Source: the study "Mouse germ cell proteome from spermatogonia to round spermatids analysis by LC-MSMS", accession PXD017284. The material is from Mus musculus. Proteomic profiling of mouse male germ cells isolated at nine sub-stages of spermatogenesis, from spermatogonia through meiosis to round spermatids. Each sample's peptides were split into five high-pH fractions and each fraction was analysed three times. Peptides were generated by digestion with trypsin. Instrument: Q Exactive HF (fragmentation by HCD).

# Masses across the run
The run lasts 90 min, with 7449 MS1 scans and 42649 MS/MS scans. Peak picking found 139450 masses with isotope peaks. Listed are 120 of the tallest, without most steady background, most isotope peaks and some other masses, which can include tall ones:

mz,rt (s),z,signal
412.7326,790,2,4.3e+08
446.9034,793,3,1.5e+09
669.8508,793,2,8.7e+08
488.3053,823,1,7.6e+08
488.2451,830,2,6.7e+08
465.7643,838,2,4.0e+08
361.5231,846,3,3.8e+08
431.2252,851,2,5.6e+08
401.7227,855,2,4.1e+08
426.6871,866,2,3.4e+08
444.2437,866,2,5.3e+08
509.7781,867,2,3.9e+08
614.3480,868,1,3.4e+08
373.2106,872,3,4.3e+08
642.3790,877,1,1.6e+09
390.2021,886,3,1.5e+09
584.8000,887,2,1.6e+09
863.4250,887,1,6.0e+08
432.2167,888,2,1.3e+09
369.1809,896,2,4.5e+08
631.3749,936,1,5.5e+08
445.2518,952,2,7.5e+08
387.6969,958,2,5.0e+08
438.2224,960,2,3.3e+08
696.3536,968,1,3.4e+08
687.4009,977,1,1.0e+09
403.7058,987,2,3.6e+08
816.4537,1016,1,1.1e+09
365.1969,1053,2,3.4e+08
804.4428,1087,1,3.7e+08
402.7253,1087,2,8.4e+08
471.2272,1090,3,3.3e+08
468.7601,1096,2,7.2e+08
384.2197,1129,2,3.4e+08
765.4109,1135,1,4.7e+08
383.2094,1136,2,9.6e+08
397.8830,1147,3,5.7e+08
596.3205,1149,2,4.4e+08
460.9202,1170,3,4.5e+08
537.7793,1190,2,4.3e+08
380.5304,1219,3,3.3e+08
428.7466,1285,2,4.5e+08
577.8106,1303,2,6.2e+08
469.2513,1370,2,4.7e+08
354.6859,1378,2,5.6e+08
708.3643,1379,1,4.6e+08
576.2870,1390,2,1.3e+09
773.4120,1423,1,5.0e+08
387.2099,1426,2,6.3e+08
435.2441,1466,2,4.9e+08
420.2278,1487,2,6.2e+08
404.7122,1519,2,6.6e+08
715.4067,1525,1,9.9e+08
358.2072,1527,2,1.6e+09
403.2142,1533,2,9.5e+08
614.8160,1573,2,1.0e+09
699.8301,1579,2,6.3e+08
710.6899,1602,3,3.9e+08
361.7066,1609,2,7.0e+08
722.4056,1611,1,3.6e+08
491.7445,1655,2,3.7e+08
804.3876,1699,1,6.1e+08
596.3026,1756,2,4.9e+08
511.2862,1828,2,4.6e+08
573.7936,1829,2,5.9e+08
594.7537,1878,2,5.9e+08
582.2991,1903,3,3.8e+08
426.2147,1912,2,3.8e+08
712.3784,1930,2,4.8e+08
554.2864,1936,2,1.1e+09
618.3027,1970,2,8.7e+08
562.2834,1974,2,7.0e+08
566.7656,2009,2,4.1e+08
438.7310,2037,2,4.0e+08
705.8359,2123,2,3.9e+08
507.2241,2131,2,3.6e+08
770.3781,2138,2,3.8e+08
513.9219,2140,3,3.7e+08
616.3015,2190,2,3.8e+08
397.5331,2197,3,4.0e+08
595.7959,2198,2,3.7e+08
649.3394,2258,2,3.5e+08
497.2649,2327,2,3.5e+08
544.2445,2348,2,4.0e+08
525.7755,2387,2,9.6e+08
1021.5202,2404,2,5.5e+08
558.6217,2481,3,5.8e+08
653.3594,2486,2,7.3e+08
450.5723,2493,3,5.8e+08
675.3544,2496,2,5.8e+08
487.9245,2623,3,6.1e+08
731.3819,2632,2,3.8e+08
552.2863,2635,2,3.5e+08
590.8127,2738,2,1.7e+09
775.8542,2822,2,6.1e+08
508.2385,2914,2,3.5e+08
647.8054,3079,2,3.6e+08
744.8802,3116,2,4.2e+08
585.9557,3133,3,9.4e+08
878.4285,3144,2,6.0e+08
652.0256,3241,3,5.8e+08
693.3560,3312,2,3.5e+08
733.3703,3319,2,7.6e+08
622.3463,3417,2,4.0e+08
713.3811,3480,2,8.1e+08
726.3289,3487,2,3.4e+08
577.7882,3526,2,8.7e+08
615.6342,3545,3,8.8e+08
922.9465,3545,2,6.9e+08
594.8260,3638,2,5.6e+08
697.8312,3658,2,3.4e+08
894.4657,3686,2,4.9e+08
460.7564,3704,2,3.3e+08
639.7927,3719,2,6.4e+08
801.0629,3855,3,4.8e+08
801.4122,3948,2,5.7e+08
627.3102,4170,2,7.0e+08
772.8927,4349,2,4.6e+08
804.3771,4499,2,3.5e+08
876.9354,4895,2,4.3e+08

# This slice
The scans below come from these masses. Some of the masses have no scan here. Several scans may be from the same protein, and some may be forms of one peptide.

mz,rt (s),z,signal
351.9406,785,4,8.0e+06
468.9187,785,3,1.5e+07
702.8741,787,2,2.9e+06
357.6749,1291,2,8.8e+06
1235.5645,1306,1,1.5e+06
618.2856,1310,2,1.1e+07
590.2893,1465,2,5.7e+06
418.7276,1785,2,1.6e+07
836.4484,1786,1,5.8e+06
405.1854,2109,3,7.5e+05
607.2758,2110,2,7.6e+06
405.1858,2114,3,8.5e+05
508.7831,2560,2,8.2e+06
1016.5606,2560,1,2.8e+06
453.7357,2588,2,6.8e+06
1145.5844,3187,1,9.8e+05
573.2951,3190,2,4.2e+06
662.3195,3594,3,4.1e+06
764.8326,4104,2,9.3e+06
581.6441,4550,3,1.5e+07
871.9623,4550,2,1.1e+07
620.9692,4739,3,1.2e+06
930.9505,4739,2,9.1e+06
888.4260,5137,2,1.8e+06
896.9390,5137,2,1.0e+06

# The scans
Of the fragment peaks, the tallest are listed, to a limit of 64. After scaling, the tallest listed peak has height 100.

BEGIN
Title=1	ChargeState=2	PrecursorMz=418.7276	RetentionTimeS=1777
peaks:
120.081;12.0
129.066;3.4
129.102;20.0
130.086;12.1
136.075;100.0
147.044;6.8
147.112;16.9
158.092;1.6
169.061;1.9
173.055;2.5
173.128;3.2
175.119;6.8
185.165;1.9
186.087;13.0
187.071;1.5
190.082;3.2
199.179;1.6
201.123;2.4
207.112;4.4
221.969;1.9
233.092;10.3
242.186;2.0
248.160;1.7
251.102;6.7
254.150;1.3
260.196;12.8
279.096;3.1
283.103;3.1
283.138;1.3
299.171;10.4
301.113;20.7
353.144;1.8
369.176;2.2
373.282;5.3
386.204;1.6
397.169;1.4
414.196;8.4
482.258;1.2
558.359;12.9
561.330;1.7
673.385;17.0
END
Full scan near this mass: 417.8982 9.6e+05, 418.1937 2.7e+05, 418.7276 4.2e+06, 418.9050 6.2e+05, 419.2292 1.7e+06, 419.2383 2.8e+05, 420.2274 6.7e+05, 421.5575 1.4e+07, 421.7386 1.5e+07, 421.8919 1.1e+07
Candidate: YDGQLLK
Match probability: 99%
Source protein: Intermembrane lipid transfer protein VPS13A (Vps13a, Q5H8C4)
Fragment ions:
y1-H2O: 129.102
y1-NH3: 130.086
Y immonium: 136.075
y1: 147.112
int(GQ-CO): 158.092
int(DG): 173.055
int(GQ): 186.087
y2-H2O: 242.186
a2: 251.102
y2: 260.196
b2: 279.096
int(GQL): 299.171
int(DGQ): 301.113
y3: 373.282
int(DGQL): 414.196
y5: 558.359
y6: 673.385

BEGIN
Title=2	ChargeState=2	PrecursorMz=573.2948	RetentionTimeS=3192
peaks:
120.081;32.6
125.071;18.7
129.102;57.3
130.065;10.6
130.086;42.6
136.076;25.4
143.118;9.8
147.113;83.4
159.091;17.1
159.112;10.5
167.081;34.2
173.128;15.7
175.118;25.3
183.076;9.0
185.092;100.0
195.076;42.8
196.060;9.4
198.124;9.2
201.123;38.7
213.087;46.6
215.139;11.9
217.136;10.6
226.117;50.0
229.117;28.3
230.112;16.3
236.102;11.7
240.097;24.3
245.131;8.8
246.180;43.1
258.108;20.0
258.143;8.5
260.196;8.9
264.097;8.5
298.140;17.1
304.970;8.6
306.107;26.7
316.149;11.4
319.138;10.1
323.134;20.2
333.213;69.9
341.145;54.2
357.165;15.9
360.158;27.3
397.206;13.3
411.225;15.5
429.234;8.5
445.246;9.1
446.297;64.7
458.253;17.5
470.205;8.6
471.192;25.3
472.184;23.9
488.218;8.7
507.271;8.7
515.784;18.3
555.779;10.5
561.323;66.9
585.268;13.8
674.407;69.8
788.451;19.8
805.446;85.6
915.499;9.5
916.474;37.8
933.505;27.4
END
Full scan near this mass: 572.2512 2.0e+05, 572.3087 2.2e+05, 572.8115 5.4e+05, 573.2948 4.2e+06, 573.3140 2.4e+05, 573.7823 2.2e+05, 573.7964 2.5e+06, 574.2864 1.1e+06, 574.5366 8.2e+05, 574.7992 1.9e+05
Candidate: DPQMIDISVK
Match probability: 99%
Source protein: Intermembrane lipid transfer protein VPS13A (Vps13a, Q5H8C4)
Fragment ions:
y1-H2O: 129.102
y1-NH3: 130.086
y1: 147.113
int(IS-CO): 173.128
a2: 185.092
b2-H2O: 195.076
int(PQ-CO): 198.124
int(IS): 201.123
b2: 213.087
int(MI-CO): 217.136
int(PQ): 226.117
int(ID): 229.117
int(MI): 245.131
y2: 246.180
int(DIS-H2O): 298.140
int(DIS): 316.149
b3-H2O: 323.134
y3: 333.213
b3: 341.145
int(MID): 360.158
int(IDIS): 429.234
y4: 446.297
y8-H2O++: 458.253
b4: 472.184
int(QMID): 488.218
y9-NH3++: 507.271
y9++: 515.784
y5: 561.323
b5: 585.268
y6: 674.407
y7: 805.446
y8-H2O: 915.499
y8-NH3: 916.474
y8: 933.505

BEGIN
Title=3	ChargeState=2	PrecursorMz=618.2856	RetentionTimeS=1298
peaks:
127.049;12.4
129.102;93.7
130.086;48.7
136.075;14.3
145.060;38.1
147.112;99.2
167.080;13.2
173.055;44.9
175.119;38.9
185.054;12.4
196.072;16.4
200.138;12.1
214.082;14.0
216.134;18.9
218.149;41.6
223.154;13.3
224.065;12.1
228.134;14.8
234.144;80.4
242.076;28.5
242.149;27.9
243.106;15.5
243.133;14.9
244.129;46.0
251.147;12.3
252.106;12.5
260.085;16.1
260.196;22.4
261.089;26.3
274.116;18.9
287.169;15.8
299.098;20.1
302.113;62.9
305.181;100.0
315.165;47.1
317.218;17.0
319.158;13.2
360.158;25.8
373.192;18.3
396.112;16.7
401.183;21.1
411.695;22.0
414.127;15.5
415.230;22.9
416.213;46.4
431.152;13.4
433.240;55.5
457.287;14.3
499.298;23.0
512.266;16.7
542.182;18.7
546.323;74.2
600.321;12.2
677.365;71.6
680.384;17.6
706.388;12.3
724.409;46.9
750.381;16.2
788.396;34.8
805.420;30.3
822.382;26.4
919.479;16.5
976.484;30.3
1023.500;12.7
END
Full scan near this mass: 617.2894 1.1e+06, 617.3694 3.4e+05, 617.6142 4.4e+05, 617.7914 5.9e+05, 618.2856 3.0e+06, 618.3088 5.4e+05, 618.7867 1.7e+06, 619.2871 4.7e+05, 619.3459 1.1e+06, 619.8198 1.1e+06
Candidate: DGSGNQMLQASK
Match probability: 99%
Source protein: a variant or close relative of Intermembrane lipid transfer protein VPS13A (Vps13a, Q5H8C4)
Fragment ions:
y1-H2O: 129.102
y1-NH3: 130.086
a2: 145.060
y1: 147.112
b2: 173.055
y2-H2O: 216.134
y2: 234.144
b3-H2O: 242.076
int(LQ): 242.149
int(NQ): 243.106
b3: 260.085
y3-H2O: 287.169
b4-H2O: 299.098
y3: 305.181
int(QML): 373.192
b5-NH3: 414.127
y4-H2O: 415.230
y4-NH3: 416.213
b5: 431.152
y4: 433.240
b6-NH3: 542.182
y5: 546.323
y6: 677.365
y7-NH3: 788.396
y7: 805.420
y9: 976.484

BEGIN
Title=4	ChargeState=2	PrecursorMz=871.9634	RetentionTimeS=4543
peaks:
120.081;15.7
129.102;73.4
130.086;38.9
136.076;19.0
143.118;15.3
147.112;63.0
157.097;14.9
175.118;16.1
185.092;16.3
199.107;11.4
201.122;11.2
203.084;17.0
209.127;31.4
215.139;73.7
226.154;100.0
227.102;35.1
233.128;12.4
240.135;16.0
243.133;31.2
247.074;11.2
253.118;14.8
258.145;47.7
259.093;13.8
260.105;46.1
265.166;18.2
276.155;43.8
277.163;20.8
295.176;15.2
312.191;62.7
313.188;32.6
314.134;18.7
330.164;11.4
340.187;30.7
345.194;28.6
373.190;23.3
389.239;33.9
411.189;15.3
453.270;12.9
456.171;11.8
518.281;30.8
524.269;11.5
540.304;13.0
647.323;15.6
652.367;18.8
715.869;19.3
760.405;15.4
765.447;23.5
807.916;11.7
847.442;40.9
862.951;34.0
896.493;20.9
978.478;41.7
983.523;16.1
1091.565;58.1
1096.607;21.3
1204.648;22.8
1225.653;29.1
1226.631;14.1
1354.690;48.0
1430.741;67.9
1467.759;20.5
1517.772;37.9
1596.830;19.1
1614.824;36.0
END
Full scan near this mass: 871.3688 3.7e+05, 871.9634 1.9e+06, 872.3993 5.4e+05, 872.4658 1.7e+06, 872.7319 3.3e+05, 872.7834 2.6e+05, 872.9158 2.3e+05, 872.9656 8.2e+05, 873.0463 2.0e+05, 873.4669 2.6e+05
Candidate: KPSPEILMSLEELEK
Match probability: 99%
Source protein: Intermembrane lipid transfer protein VPS13A (Vps13a, Q5H8C4)
Fragment ions:
y1-H2O: 129.102
y1-NH3: 130.086
y1: 147.112
int(PS-CO): 157.097
int(PS): 185.092
int(PE-CO): 199.107
int(SL): 201.122
b2-NH3: 209.127
int(EI-CO): 215.139
b2: 226.154
int(PE): 227.102
int(EI): 243.133
y2-H2O: 258.145
int(EE): 259.093
y2: 276.155
b3-H2O: 295.176
b3: 313.188
int(SPE): 314.134
int(SLE): 330.164
int(PEI): 340.187
y3: 389.239
int(PSPE): 411.189
int(PEIL): 453.270
y4: 518.281
int(PSPEI): 524.269
y5: 647.323
b6: 652.367
y12++: 715.869
y6: 760.405
b7: 765.447
y14++: 807.916
y7: 847.442
precursor-H2O++: 862.951
b8: 896.493
y8: 978.478
b9: 983.523
y9: 1091.565
b10: 1096.607
y10: 1204.648
b11: 1225.653
b12: 1354.690
y12: 1430.741
b13: 1467.759
y13: 1517.772
b14: 1596.830
y14: 1614.824

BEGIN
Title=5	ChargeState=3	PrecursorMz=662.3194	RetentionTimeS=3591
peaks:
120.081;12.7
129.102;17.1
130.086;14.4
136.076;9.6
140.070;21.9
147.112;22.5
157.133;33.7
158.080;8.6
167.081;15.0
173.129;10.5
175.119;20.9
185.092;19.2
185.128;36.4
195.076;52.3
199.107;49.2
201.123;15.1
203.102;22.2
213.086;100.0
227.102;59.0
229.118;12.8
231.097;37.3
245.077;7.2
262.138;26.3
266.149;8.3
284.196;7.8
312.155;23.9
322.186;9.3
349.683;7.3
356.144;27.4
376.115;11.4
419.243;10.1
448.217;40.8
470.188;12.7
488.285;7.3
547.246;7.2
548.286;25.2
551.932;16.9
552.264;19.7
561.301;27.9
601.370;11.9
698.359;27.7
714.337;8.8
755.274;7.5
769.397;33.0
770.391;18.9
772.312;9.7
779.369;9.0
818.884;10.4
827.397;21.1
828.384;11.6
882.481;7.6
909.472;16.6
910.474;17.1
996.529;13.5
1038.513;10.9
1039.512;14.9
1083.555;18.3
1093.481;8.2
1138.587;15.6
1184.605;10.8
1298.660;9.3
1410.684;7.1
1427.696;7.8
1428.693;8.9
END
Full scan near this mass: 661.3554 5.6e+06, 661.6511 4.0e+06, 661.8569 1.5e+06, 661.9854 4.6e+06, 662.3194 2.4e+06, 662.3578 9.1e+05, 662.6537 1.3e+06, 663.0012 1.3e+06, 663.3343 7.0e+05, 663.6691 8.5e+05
Candidate: ETVPEENTSNIAHLWDK isolated at M+2
Match probability: 99%
Source protein: Intermembrane lipid transfer protein VPS13A (Vps13a, Q5H8C4)
Fragment ions:
y1-H2O: 129.102
y1-NH3: 130.086
y1: 147.112
int(IA-CO): 157.133
int(TV-CO): 173.129
int(IA): 185.128
int(PE-CO): 199.107
int(TV): 201.123
a2: 203.102
b2-H2O: 213.086
int(PE): 227.102
b2: 231.097
y2: 262.138
b3-H2O: 312.155
int(IAH): 322.186
y5++: 349.683
int(PEE): 356.144
y3: 448.217
int(PEEN): 470.188
y14+++: 551.932
y14+++ 13C: 552.264
y4: 561.301
y5: 698.359
y6: 769.397
y14-NH3++: 818.884
y14++: 827.397
y7: 882.481
y8: 996.529
y9: 1083.555
y10: 1184.605
y12: 1427.696
y12 13C: 1428.693

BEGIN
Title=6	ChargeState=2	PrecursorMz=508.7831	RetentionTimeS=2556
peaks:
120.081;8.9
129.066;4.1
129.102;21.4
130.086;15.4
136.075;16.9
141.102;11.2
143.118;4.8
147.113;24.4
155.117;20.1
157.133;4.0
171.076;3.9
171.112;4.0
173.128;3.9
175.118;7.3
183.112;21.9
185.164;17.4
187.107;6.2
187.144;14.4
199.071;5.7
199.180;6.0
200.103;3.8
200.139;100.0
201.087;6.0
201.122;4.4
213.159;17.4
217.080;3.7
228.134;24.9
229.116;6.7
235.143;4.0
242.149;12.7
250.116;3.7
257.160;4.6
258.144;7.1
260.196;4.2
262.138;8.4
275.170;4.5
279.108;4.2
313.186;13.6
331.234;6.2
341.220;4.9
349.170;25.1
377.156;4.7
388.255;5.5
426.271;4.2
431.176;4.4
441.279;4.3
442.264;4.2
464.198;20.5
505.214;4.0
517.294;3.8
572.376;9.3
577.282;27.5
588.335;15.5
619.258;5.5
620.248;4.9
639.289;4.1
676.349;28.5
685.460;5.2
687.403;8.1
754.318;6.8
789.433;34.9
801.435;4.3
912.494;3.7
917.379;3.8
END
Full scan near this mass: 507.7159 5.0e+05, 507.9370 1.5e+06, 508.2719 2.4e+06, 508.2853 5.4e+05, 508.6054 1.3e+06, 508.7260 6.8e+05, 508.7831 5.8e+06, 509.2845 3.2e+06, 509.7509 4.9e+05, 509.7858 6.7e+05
Candidate: NIIVLDSDK
Match probability: 99%
Source protein: Intermembrane lipid transfer protein VPS13A (Vps13a, Q5H8C4)
Fragment ions:
y1-H2O: 129.102
y1-NH3: 130.086
y1: 147.113
int(IV-CO): 185.164
a2: 200.139
int(LD-CO): 201.122
int(IV): 213.159
b2: 228.134
int(LD): 229.116
y2: 262.138
b3: 341.220
y3: 349.170
int(LDSD): 431.176
y4: 464.198
y5: 577.282
y6: 676.349
y7: 789.433

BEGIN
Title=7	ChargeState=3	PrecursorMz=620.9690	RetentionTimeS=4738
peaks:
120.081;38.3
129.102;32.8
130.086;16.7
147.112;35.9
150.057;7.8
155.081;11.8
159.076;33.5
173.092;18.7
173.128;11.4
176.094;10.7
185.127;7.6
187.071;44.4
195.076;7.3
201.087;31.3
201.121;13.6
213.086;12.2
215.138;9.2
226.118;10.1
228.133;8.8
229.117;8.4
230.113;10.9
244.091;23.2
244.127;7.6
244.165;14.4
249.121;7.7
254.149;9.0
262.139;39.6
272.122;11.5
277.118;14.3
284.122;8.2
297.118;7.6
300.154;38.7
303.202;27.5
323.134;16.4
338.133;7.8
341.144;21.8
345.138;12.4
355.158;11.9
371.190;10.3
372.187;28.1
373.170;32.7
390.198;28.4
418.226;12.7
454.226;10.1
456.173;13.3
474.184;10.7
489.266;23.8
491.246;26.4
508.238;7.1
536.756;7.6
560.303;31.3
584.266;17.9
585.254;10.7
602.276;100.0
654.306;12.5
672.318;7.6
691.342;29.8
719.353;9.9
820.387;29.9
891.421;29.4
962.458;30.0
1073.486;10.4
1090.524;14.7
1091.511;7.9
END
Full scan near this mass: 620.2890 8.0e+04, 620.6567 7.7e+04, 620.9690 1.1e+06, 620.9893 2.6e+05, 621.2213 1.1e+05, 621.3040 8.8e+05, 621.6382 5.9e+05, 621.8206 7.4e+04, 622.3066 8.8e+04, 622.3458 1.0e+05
Candidate: DALAEATVQAAEMAADGVK
Match probability: 99%
Source protein: Intermembrane lipid transfer protein VPS13A (Vps13a, Q5H8C4)
Fragment ions:
y1-H2O: 129.102
y1-NH3: 130.086
y1: 147.112
a2: 159.076
b2: 187.071
int(ADG): 244.091
int(AEA): 272.122
b3: 300.154
y3: 303.202
b4: 371.190
int(AEAT): 373.170
y4: 418.226
y5: 489.266
y11-H2O++: 536.756
y6: 560.303
b7-H2O: 654.306
b7: 672.318
y7: 691.342
y8: 820.387
y9: 891.421
y10: 962.458
y11-NH3: 1073.486
y11: 1090.524

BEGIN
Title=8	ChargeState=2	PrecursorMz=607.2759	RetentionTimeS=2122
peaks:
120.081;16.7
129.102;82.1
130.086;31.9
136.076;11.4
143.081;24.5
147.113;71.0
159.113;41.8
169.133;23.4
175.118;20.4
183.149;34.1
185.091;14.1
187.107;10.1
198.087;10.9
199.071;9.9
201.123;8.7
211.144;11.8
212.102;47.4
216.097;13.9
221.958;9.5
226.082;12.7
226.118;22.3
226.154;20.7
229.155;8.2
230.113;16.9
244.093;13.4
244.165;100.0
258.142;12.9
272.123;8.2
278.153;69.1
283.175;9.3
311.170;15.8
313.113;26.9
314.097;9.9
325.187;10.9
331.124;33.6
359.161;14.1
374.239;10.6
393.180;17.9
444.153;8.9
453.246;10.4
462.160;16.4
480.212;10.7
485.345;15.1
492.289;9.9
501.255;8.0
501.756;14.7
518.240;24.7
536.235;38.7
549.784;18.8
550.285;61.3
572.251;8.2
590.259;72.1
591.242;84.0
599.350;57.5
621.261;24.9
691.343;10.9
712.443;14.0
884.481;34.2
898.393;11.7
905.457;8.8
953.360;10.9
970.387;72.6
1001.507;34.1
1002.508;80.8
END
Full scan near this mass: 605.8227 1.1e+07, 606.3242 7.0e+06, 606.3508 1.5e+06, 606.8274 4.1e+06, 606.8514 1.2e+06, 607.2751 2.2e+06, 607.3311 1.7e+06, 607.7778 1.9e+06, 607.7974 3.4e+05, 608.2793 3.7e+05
Candidate: RSDFDFSDPK
Match probability: 90%
Source protein: Intermembrane lipid transfer protein VPS13A (Vps13a, Q5H8C4)
Fragment ions:
F immonium: 120.081
y1-H2O: 129.102
y1-NH3: 130.086
y1: 147.113
y2-H2O: 226.154
y2: 244.165
b5: 621.261
b8-NH3: 953.360
b8: 970.387

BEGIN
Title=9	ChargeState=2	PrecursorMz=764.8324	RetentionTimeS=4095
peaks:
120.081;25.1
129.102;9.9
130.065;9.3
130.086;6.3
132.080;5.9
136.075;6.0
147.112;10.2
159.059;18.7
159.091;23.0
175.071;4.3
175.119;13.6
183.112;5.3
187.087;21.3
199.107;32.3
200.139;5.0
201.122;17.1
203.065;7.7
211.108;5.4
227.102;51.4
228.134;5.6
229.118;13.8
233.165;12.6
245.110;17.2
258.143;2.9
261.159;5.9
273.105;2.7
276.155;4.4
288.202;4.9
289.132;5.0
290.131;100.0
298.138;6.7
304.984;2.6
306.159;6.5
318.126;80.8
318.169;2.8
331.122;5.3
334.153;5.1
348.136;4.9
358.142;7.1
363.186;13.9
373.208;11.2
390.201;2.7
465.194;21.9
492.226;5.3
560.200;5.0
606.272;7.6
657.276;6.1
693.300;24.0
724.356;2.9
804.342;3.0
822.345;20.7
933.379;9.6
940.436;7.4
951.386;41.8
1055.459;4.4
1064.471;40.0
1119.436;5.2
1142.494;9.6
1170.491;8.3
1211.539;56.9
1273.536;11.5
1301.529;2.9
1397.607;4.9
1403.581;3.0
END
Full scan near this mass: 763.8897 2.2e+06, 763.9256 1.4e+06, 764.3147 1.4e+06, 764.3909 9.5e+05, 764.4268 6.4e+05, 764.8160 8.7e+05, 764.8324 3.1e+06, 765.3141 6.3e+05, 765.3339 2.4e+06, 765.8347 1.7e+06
Candidate: MWFLEESNESEK
Match probability: 99%
Source protein: Intermembrane lipid transfer protein VPS13A (Vps13a, Q5H8C4)
Fragment ions:
F immonium: 120.081
y1-H2O: 129.102
y1-NH3: 130.086
y1: 147.112
W immonium: 159.091
int(FL-CO): 233.165
y2-H2O: 258.143
int(FL): 261.159
y2: 276.155
a2: 290.131
int(WF-CO): 306.159
b2: 318.126
int(ESN): 331.122
int(WF): 334.153
y3: 363.186
int(FLE): 390.201
b3: 465.194
y4: 492.226
y5: 606.272
y6: 693.300
y7-H2O: 804.342
y7: 822.345
y8-H2O: 933.379
y8: 951.386
y9: 1064.471
y10: 1211.539
y11: 1397.607

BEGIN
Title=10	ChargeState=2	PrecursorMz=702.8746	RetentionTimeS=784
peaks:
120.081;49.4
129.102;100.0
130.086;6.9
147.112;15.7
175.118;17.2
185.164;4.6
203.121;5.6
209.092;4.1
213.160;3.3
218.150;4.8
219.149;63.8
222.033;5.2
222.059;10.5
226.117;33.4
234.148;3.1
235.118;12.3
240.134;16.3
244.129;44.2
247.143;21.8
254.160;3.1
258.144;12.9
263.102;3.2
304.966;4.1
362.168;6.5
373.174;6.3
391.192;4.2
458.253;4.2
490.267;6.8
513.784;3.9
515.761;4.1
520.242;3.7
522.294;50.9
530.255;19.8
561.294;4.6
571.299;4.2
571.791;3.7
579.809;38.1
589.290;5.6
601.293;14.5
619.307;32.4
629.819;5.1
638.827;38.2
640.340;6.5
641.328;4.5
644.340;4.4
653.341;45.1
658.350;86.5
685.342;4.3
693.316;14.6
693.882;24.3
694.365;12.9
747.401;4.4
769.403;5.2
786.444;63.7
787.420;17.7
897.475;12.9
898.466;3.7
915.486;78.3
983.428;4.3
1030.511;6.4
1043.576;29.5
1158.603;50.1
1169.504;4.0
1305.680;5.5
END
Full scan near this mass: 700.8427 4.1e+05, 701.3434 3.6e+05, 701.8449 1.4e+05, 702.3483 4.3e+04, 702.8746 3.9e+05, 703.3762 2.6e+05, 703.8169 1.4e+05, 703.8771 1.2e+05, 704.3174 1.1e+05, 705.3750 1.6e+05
Candidate: VFDKEKPREEK
Match probability: 99%
Source protein: Intermembrane lipid transfer protein VPS13A (Vps13a, Q5H8C4)
Fragment ions:
F immonium: 120.081
y1-H2O: 129.102
y1-NH3: 130.086
y1: 147.112
a2: 219.149
int(DK): 244.129
b2: 247.143
int(PR): 254.160
y2-H2O: 258.144
int(FD): 263.102
b3: 362.168
b4: 490.267
y8-NH3++: 513.784
int(FDKE): 520.242
y8++: 522.294
y4: 561.294
y9-NH3++: 571.299
y9++: 579.809
b5-H2O: 601.293
b5: 619.307
b10++: 629.819
y5-H2O: 640.340
y5-NH3: 641.328
y10-H2O++: 644.340
y10++: 653.341
y5: 658.350
precursor-NH3++: 694.365
b6: 747.401
y6: 786.444
y7-H2O: 897.475
y7-NH3: 898.466
y7: 915.486
y8: 1043.576
y9: 1158.603
y10: 1305.680

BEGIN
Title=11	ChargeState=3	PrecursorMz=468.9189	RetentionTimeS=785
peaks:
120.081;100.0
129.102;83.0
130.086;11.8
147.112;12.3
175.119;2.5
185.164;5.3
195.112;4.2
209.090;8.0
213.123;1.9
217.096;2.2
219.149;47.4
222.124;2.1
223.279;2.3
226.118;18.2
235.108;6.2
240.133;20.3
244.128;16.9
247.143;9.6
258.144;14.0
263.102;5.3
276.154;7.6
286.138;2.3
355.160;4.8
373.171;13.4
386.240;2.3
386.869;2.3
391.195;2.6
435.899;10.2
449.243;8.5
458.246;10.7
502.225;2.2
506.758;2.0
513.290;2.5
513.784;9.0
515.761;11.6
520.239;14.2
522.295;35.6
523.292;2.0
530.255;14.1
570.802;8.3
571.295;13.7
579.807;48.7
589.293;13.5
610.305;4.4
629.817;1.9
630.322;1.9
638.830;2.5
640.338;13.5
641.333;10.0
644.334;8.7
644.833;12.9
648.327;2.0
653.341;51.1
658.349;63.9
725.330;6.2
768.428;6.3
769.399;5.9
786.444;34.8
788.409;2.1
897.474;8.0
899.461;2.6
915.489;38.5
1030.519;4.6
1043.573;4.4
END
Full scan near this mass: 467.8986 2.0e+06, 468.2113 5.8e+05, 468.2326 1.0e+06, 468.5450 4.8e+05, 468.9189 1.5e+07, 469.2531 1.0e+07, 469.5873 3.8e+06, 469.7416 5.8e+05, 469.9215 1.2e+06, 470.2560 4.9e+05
The same neutral mass as scan 10, at another charge and at about the same time. The peaks in common include scan 10's y1, y5, y6, y7, y8, y8++, y9++ and y10++.
Candidate: VFDKEKPREEK
Match probability: 99%
Source protein: Intermembrane lipid transfer protein VPS13A (Vps13a, Q5H8C4)
Fragment ions:
F immonium: 120.081
y1-H2O: 129.102
y1-NH3: 130.086
y1: 147.112
a2: 219.149
int(FD-CO): 235.108
int(DK): 244.128
b2: 247.143
y2-H2O: 258.144
int(FD): 263.102
y2: 276.154
int(DKE-H2O): 355.160
int(DKE): 373.171
int(KEK): 386.240
int(FDK): 391.195
y10+++: 435.899
y7-H2O++: 449.243
y7++: 458.246
y8-H2O++: 513.290
y8-NH3++: 513.784
int(FDKE): 520.239
y8++: 522.295
y9-H2O++: 570.802
y9-NH3++: 571.295
y9++: 579.807
b10++: 629.817
b10++ 13C: 630.322
y5-H2O: 640.338
y10-H2O++: 644.334
y10-NH3++: 644.833
y10++: 653.341
y5: 658.349
y6-H2O: 768.428
y6: 786.444
y7-H2O: 897.474
y7: 915.489
y8: 1043.573

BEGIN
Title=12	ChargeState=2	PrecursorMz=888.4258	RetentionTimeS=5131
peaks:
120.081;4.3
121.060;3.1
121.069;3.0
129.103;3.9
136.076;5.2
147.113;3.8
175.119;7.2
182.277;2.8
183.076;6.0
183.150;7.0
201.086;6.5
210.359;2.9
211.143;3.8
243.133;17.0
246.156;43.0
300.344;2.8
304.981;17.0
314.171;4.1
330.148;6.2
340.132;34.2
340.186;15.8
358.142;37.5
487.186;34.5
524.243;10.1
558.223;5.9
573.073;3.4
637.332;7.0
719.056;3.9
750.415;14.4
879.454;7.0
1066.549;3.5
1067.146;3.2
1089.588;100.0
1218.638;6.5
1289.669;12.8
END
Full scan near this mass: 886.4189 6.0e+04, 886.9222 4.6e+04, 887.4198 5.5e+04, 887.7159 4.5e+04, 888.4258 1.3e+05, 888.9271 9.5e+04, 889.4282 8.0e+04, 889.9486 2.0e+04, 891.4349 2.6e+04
Candidate: C(pyrocam)TIEAEPLEIIYDAR
Match probability: 70%
Source protein: Intermembrane lipid transfer protein VPS13A (Vps13a, Q5H8C4), if the peptide is right
Fragment ions:
Y immonium: 136.076
y1: 175.119
int(EA-H2O): 183.076
int(PL-CO): 183.150
int(EA): 201.086
int(PL): 211.143
int(IE): 243.133
y2: 246.156
int(IEA): 314.171
a3: 330.148
b3-H2O: 340.132
int(EPL): 340.186
b3: 358.142
b4: 487.186
y4: 524.243
b5: 558.223
y5: 637.332
y6: 750.415
y7: 879.454
y9: 1089.588
y10: 1218.638
y11: 1289.669

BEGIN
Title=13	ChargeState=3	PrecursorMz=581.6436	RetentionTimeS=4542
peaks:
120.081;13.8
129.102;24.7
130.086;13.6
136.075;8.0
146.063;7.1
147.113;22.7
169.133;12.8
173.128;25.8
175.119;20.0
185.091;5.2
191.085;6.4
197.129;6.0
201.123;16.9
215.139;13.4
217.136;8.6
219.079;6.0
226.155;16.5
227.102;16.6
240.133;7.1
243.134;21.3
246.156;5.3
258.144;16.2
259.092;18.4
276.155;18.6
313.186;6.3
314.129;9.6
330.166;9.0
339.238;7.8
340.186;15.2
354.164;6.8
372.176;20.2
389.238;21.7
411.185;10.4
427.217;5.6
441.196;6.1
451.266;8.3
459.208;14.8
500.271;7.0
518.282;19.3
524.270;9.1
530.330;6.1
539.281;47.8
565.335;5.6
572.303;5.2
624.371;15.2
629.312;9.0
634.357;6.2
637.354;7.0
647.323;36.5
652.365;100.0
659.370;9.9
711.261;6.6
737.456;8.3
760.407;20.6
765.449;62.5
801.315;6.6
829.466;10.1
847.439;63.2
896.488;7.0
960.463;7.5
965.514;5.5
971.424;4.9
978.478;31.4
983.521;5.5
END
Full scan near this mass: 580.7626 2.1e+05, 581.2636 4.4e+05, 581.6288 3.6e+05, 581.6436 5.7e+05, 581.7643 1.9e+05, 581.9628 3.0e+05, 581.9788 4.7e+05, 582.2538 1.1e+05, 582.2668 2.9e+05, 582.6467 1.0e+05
The same neutral mass as scan 4, at another charge and at about the same time. Shared peaks include scan 4's y1, y2, y3, y4, y5, y6, y7 and y8.
Candidate: KPSPEILMSLEELEK
Match probability: 99%
Source protein: Intermembrane lipid transfer protein VPS13A (Vps13a, Q5H8C4)
Fragment ions:
y1-H2O: 129.102
y1-NH3: 130.086
y1: 147.113
int(SL-CO): 173.128
int(PS): 185.091
int(MS-CO): 191.085
int(SL): 201.123
int(EI-CO): 215.139
int(MS): 219.079
b2: 226.155
int(PE): 227.102
int(EI): 243.134
y2-H2O: 258.144
int(EE): 259.092
y2: 276.155
b3: 313.186
int(SLE): 330.166
int(PEI): 340.186
int(LEE-H2O): 354.164
int(LEE): 372.176
y3: 389.238
int(PSPE): 411.185
int(SPEI): 427.217
int(SLEE): 459.208
y4-H2O: 500.271
y4: 518.282
int(PSPEI): 524.270
b5: 539.281
a6: 624.371
y5-H2O: 629.312
b6-H2O: 634.357
int(PSPEIL): 637.354
y5: 647.323
b6: 652.365
a7: 737.456
y6: 760.407
b7: 765.449
y7: 847.439
b8: 896.488
y8-H2O: 960.463
b9-H2O: 965.514
y8: 978.478
b9: 983.521

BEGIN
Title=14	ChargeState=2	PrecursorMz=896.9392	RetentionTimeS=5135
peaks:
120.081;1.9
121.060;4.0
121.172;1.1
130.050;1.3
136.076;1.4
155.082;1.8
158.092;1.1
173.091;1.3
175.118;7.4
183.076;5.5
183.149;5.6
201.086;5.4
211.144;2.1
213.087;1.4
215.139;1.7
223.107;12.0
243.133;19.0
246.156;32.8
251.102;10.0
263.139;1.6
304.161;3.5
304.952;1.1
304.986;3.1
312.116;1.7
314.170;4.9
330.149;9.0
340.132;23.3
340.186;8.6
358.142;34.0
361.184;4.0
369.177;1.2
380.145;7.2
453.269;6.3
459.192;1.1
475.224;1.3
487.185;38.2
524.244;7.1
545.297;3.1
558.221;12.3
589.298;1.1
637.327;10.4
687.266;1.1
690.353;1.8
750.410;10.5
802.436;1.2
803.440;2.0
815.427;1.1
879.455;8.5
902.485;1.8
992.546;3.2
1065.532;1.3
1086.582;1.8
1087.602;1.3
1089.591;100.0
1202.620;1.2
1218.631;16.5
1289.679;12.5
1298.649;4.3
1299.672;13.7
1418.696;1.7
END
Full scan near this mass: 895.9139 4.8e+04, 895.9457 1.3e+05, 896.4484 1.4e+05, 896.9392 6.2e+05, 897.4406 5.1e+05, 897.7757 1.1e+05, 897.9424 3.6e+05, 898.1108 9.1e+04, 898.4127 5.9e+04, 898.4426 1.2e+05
Candidate: C(cam)TIEAEPLEIIYDAR
Match probability: 99%
Source protein: Intermembrane lipid transfer protein VPS13A (Vps13a, Q5H8C4)
Fragment ions:
Y immonium: 136.076
y1-NH3: 158.092
int(EA-CO): 173.091
y1: 175.118
int(EA-H2O): 183.076
int(PL-CO): 183.149
int(EA): 201.086
int(PL): 211.144
int(TI): 215.139
int(IE): 243.133
y2: 246.156
int(IEA): 314.170
int(EPL): 340.186
y3: 361.184
int(PLEI): 453.269
y4: 524.244
y9++: 545.297
y5: 637.327
y6: 750.410
y7: 879.455
y8: 992.546
y9: 1089.591
y10: 1218.631
y11: 1289.679
y12: 1418.696

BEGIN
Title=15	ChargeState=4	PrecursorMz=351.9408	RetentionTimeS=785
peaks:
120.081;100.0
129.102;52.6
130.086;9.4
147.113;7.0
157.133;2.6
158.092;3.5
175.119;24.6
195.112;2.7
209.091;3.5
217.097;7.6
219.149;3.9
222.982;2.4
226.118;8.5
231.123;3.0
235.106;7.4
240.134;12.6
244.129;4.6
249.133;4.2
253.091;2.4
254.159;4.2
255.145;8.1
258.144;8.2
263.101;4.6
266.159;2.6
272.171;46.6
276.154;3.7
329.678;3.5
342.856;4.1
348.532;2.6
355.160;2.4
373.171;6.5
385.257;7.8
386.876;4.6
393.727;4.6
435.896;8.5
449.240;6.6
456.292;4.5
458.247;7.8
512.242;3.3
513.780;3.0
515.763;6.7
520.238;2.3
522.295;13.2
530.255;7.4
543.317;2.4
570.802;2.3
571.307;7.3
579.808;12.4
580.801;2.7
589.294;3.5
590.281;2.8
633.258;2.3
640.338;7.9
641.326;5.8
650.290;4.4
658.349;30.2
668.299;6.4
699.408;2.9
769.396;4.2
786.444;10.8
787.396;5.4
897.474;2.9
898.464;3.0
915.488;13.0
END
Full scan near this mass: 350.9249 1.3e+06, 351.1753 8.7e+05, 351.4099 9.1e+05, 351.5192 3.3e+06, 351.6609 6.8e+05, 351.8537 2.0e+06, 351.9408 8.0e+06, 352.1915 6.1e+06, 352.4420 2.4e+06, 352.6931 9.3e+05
The same neutral mass as scan 10, in a different charge state and at about the same time. Shared peaks include that scan's y1, y5, y6, y7, y8++ and y9++.
Candidate: VFDKEKPREEK
Match probability: 99%
Source protein: Intermembrane lipid transfer protein VPS13A (Vps13a, Q5H8C4)
Fragment ions:
F immonium: 120.081
y1-H2O: 129.102
y1-NH3: 130.086
y1: 147.113
a2: 219.149
int(FD-CO): 235.106
int(DK): 244.129
int(PR): 254.159
y2-H2O: 258.144
int(FD): 263.101
y2: 276.154
y5++: 329.678
y8+++: 348.532
int(DKE-H2O): 355.160
int(DKE): 373.171
y9+++: 386.876
y6++: 393.727
y10+++: 435.896
y7-H2O++: 449.240
y7++: 458.247
int(PREE): 512.242
y8-NH3++: 513.780
int(FDKE): 520.238
y8++: 522.295
y9-H2O++: 570.802
y9++: 579.808
y5-H2O: 640.338
y5-NH3: 641.326
y5: 658.349
y6: 786.444
y7-H2O: 897.474
y7-NH3: 898.464
y7: 915.488

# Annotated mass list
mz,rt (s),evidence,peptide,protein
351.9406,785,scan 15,VFDKEKPREEK,Vps13a
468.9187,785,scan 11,VFDKEKPREEK,Vps13a
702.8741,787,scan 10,VFDKEKPREEK,Vps13a
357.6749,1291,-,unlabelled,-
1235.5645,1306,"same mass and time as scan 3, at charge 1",DGSGNQMLQASK,a variant or close relative of Vps13a
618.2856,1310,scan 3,DGSGNQMLQASK,a variant or close relative of Vps13a
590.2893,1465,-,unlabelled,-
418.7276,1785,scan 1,YDGQLLK,Vps13a
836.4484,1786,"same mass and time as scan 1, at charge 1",YDGQLLK,Vps13a
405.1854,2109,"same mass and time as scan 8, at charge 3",RSDFDFSDPK,Vps13a
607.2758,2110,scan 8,RSDFDFSDPK,Vps13a
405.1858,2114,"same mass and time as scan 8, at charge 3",RSDFDFSDPK,Vps13a
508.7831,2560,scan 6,NIIVLDSDK,Vps13a
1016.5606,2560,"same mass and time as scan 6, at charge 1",NIIVLDSDK,Vps13a
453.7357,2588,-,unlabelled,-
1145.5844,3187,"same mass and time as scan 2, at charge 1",DPQMIDISVK,Vps13a
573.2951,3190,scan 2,DPQMIDISVK,Vps13a
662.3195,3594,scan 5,ETVPEENTSNIAHLWDK isolated at M+2,Vps13a
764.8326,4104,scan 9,MWFLEESNESEK,Vps13a
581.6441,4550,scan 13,KPSPEILMSLEELEK,Vps13a
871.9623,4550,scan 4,KPSPEILMSLEELEK,Vps13a
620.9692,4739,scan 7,DALAEATVQAAEMAADGVK,Vps13a
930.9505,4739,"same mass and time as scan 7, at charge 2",DALAEATVQAAEMAADGVK,Vps13a
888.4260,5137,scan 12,C(pyrocam)TIEAEPLEIIYDAR (uncertain),"Vps13a, if the peptide is right"
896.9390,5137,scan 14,C(cam)TIEAEPLEIIYDAR,Vps13a

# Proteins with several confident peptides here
- Scans 1, 2, 3, 4, 5, 6, 7, 8, 9, 10, 11, 13, 14 and 15: 11 peptides of Intermembrane lipid transfer protein VPS13A (Vps13a, Q5H8C4) or of its close relatives. Scan 12 may belong here too.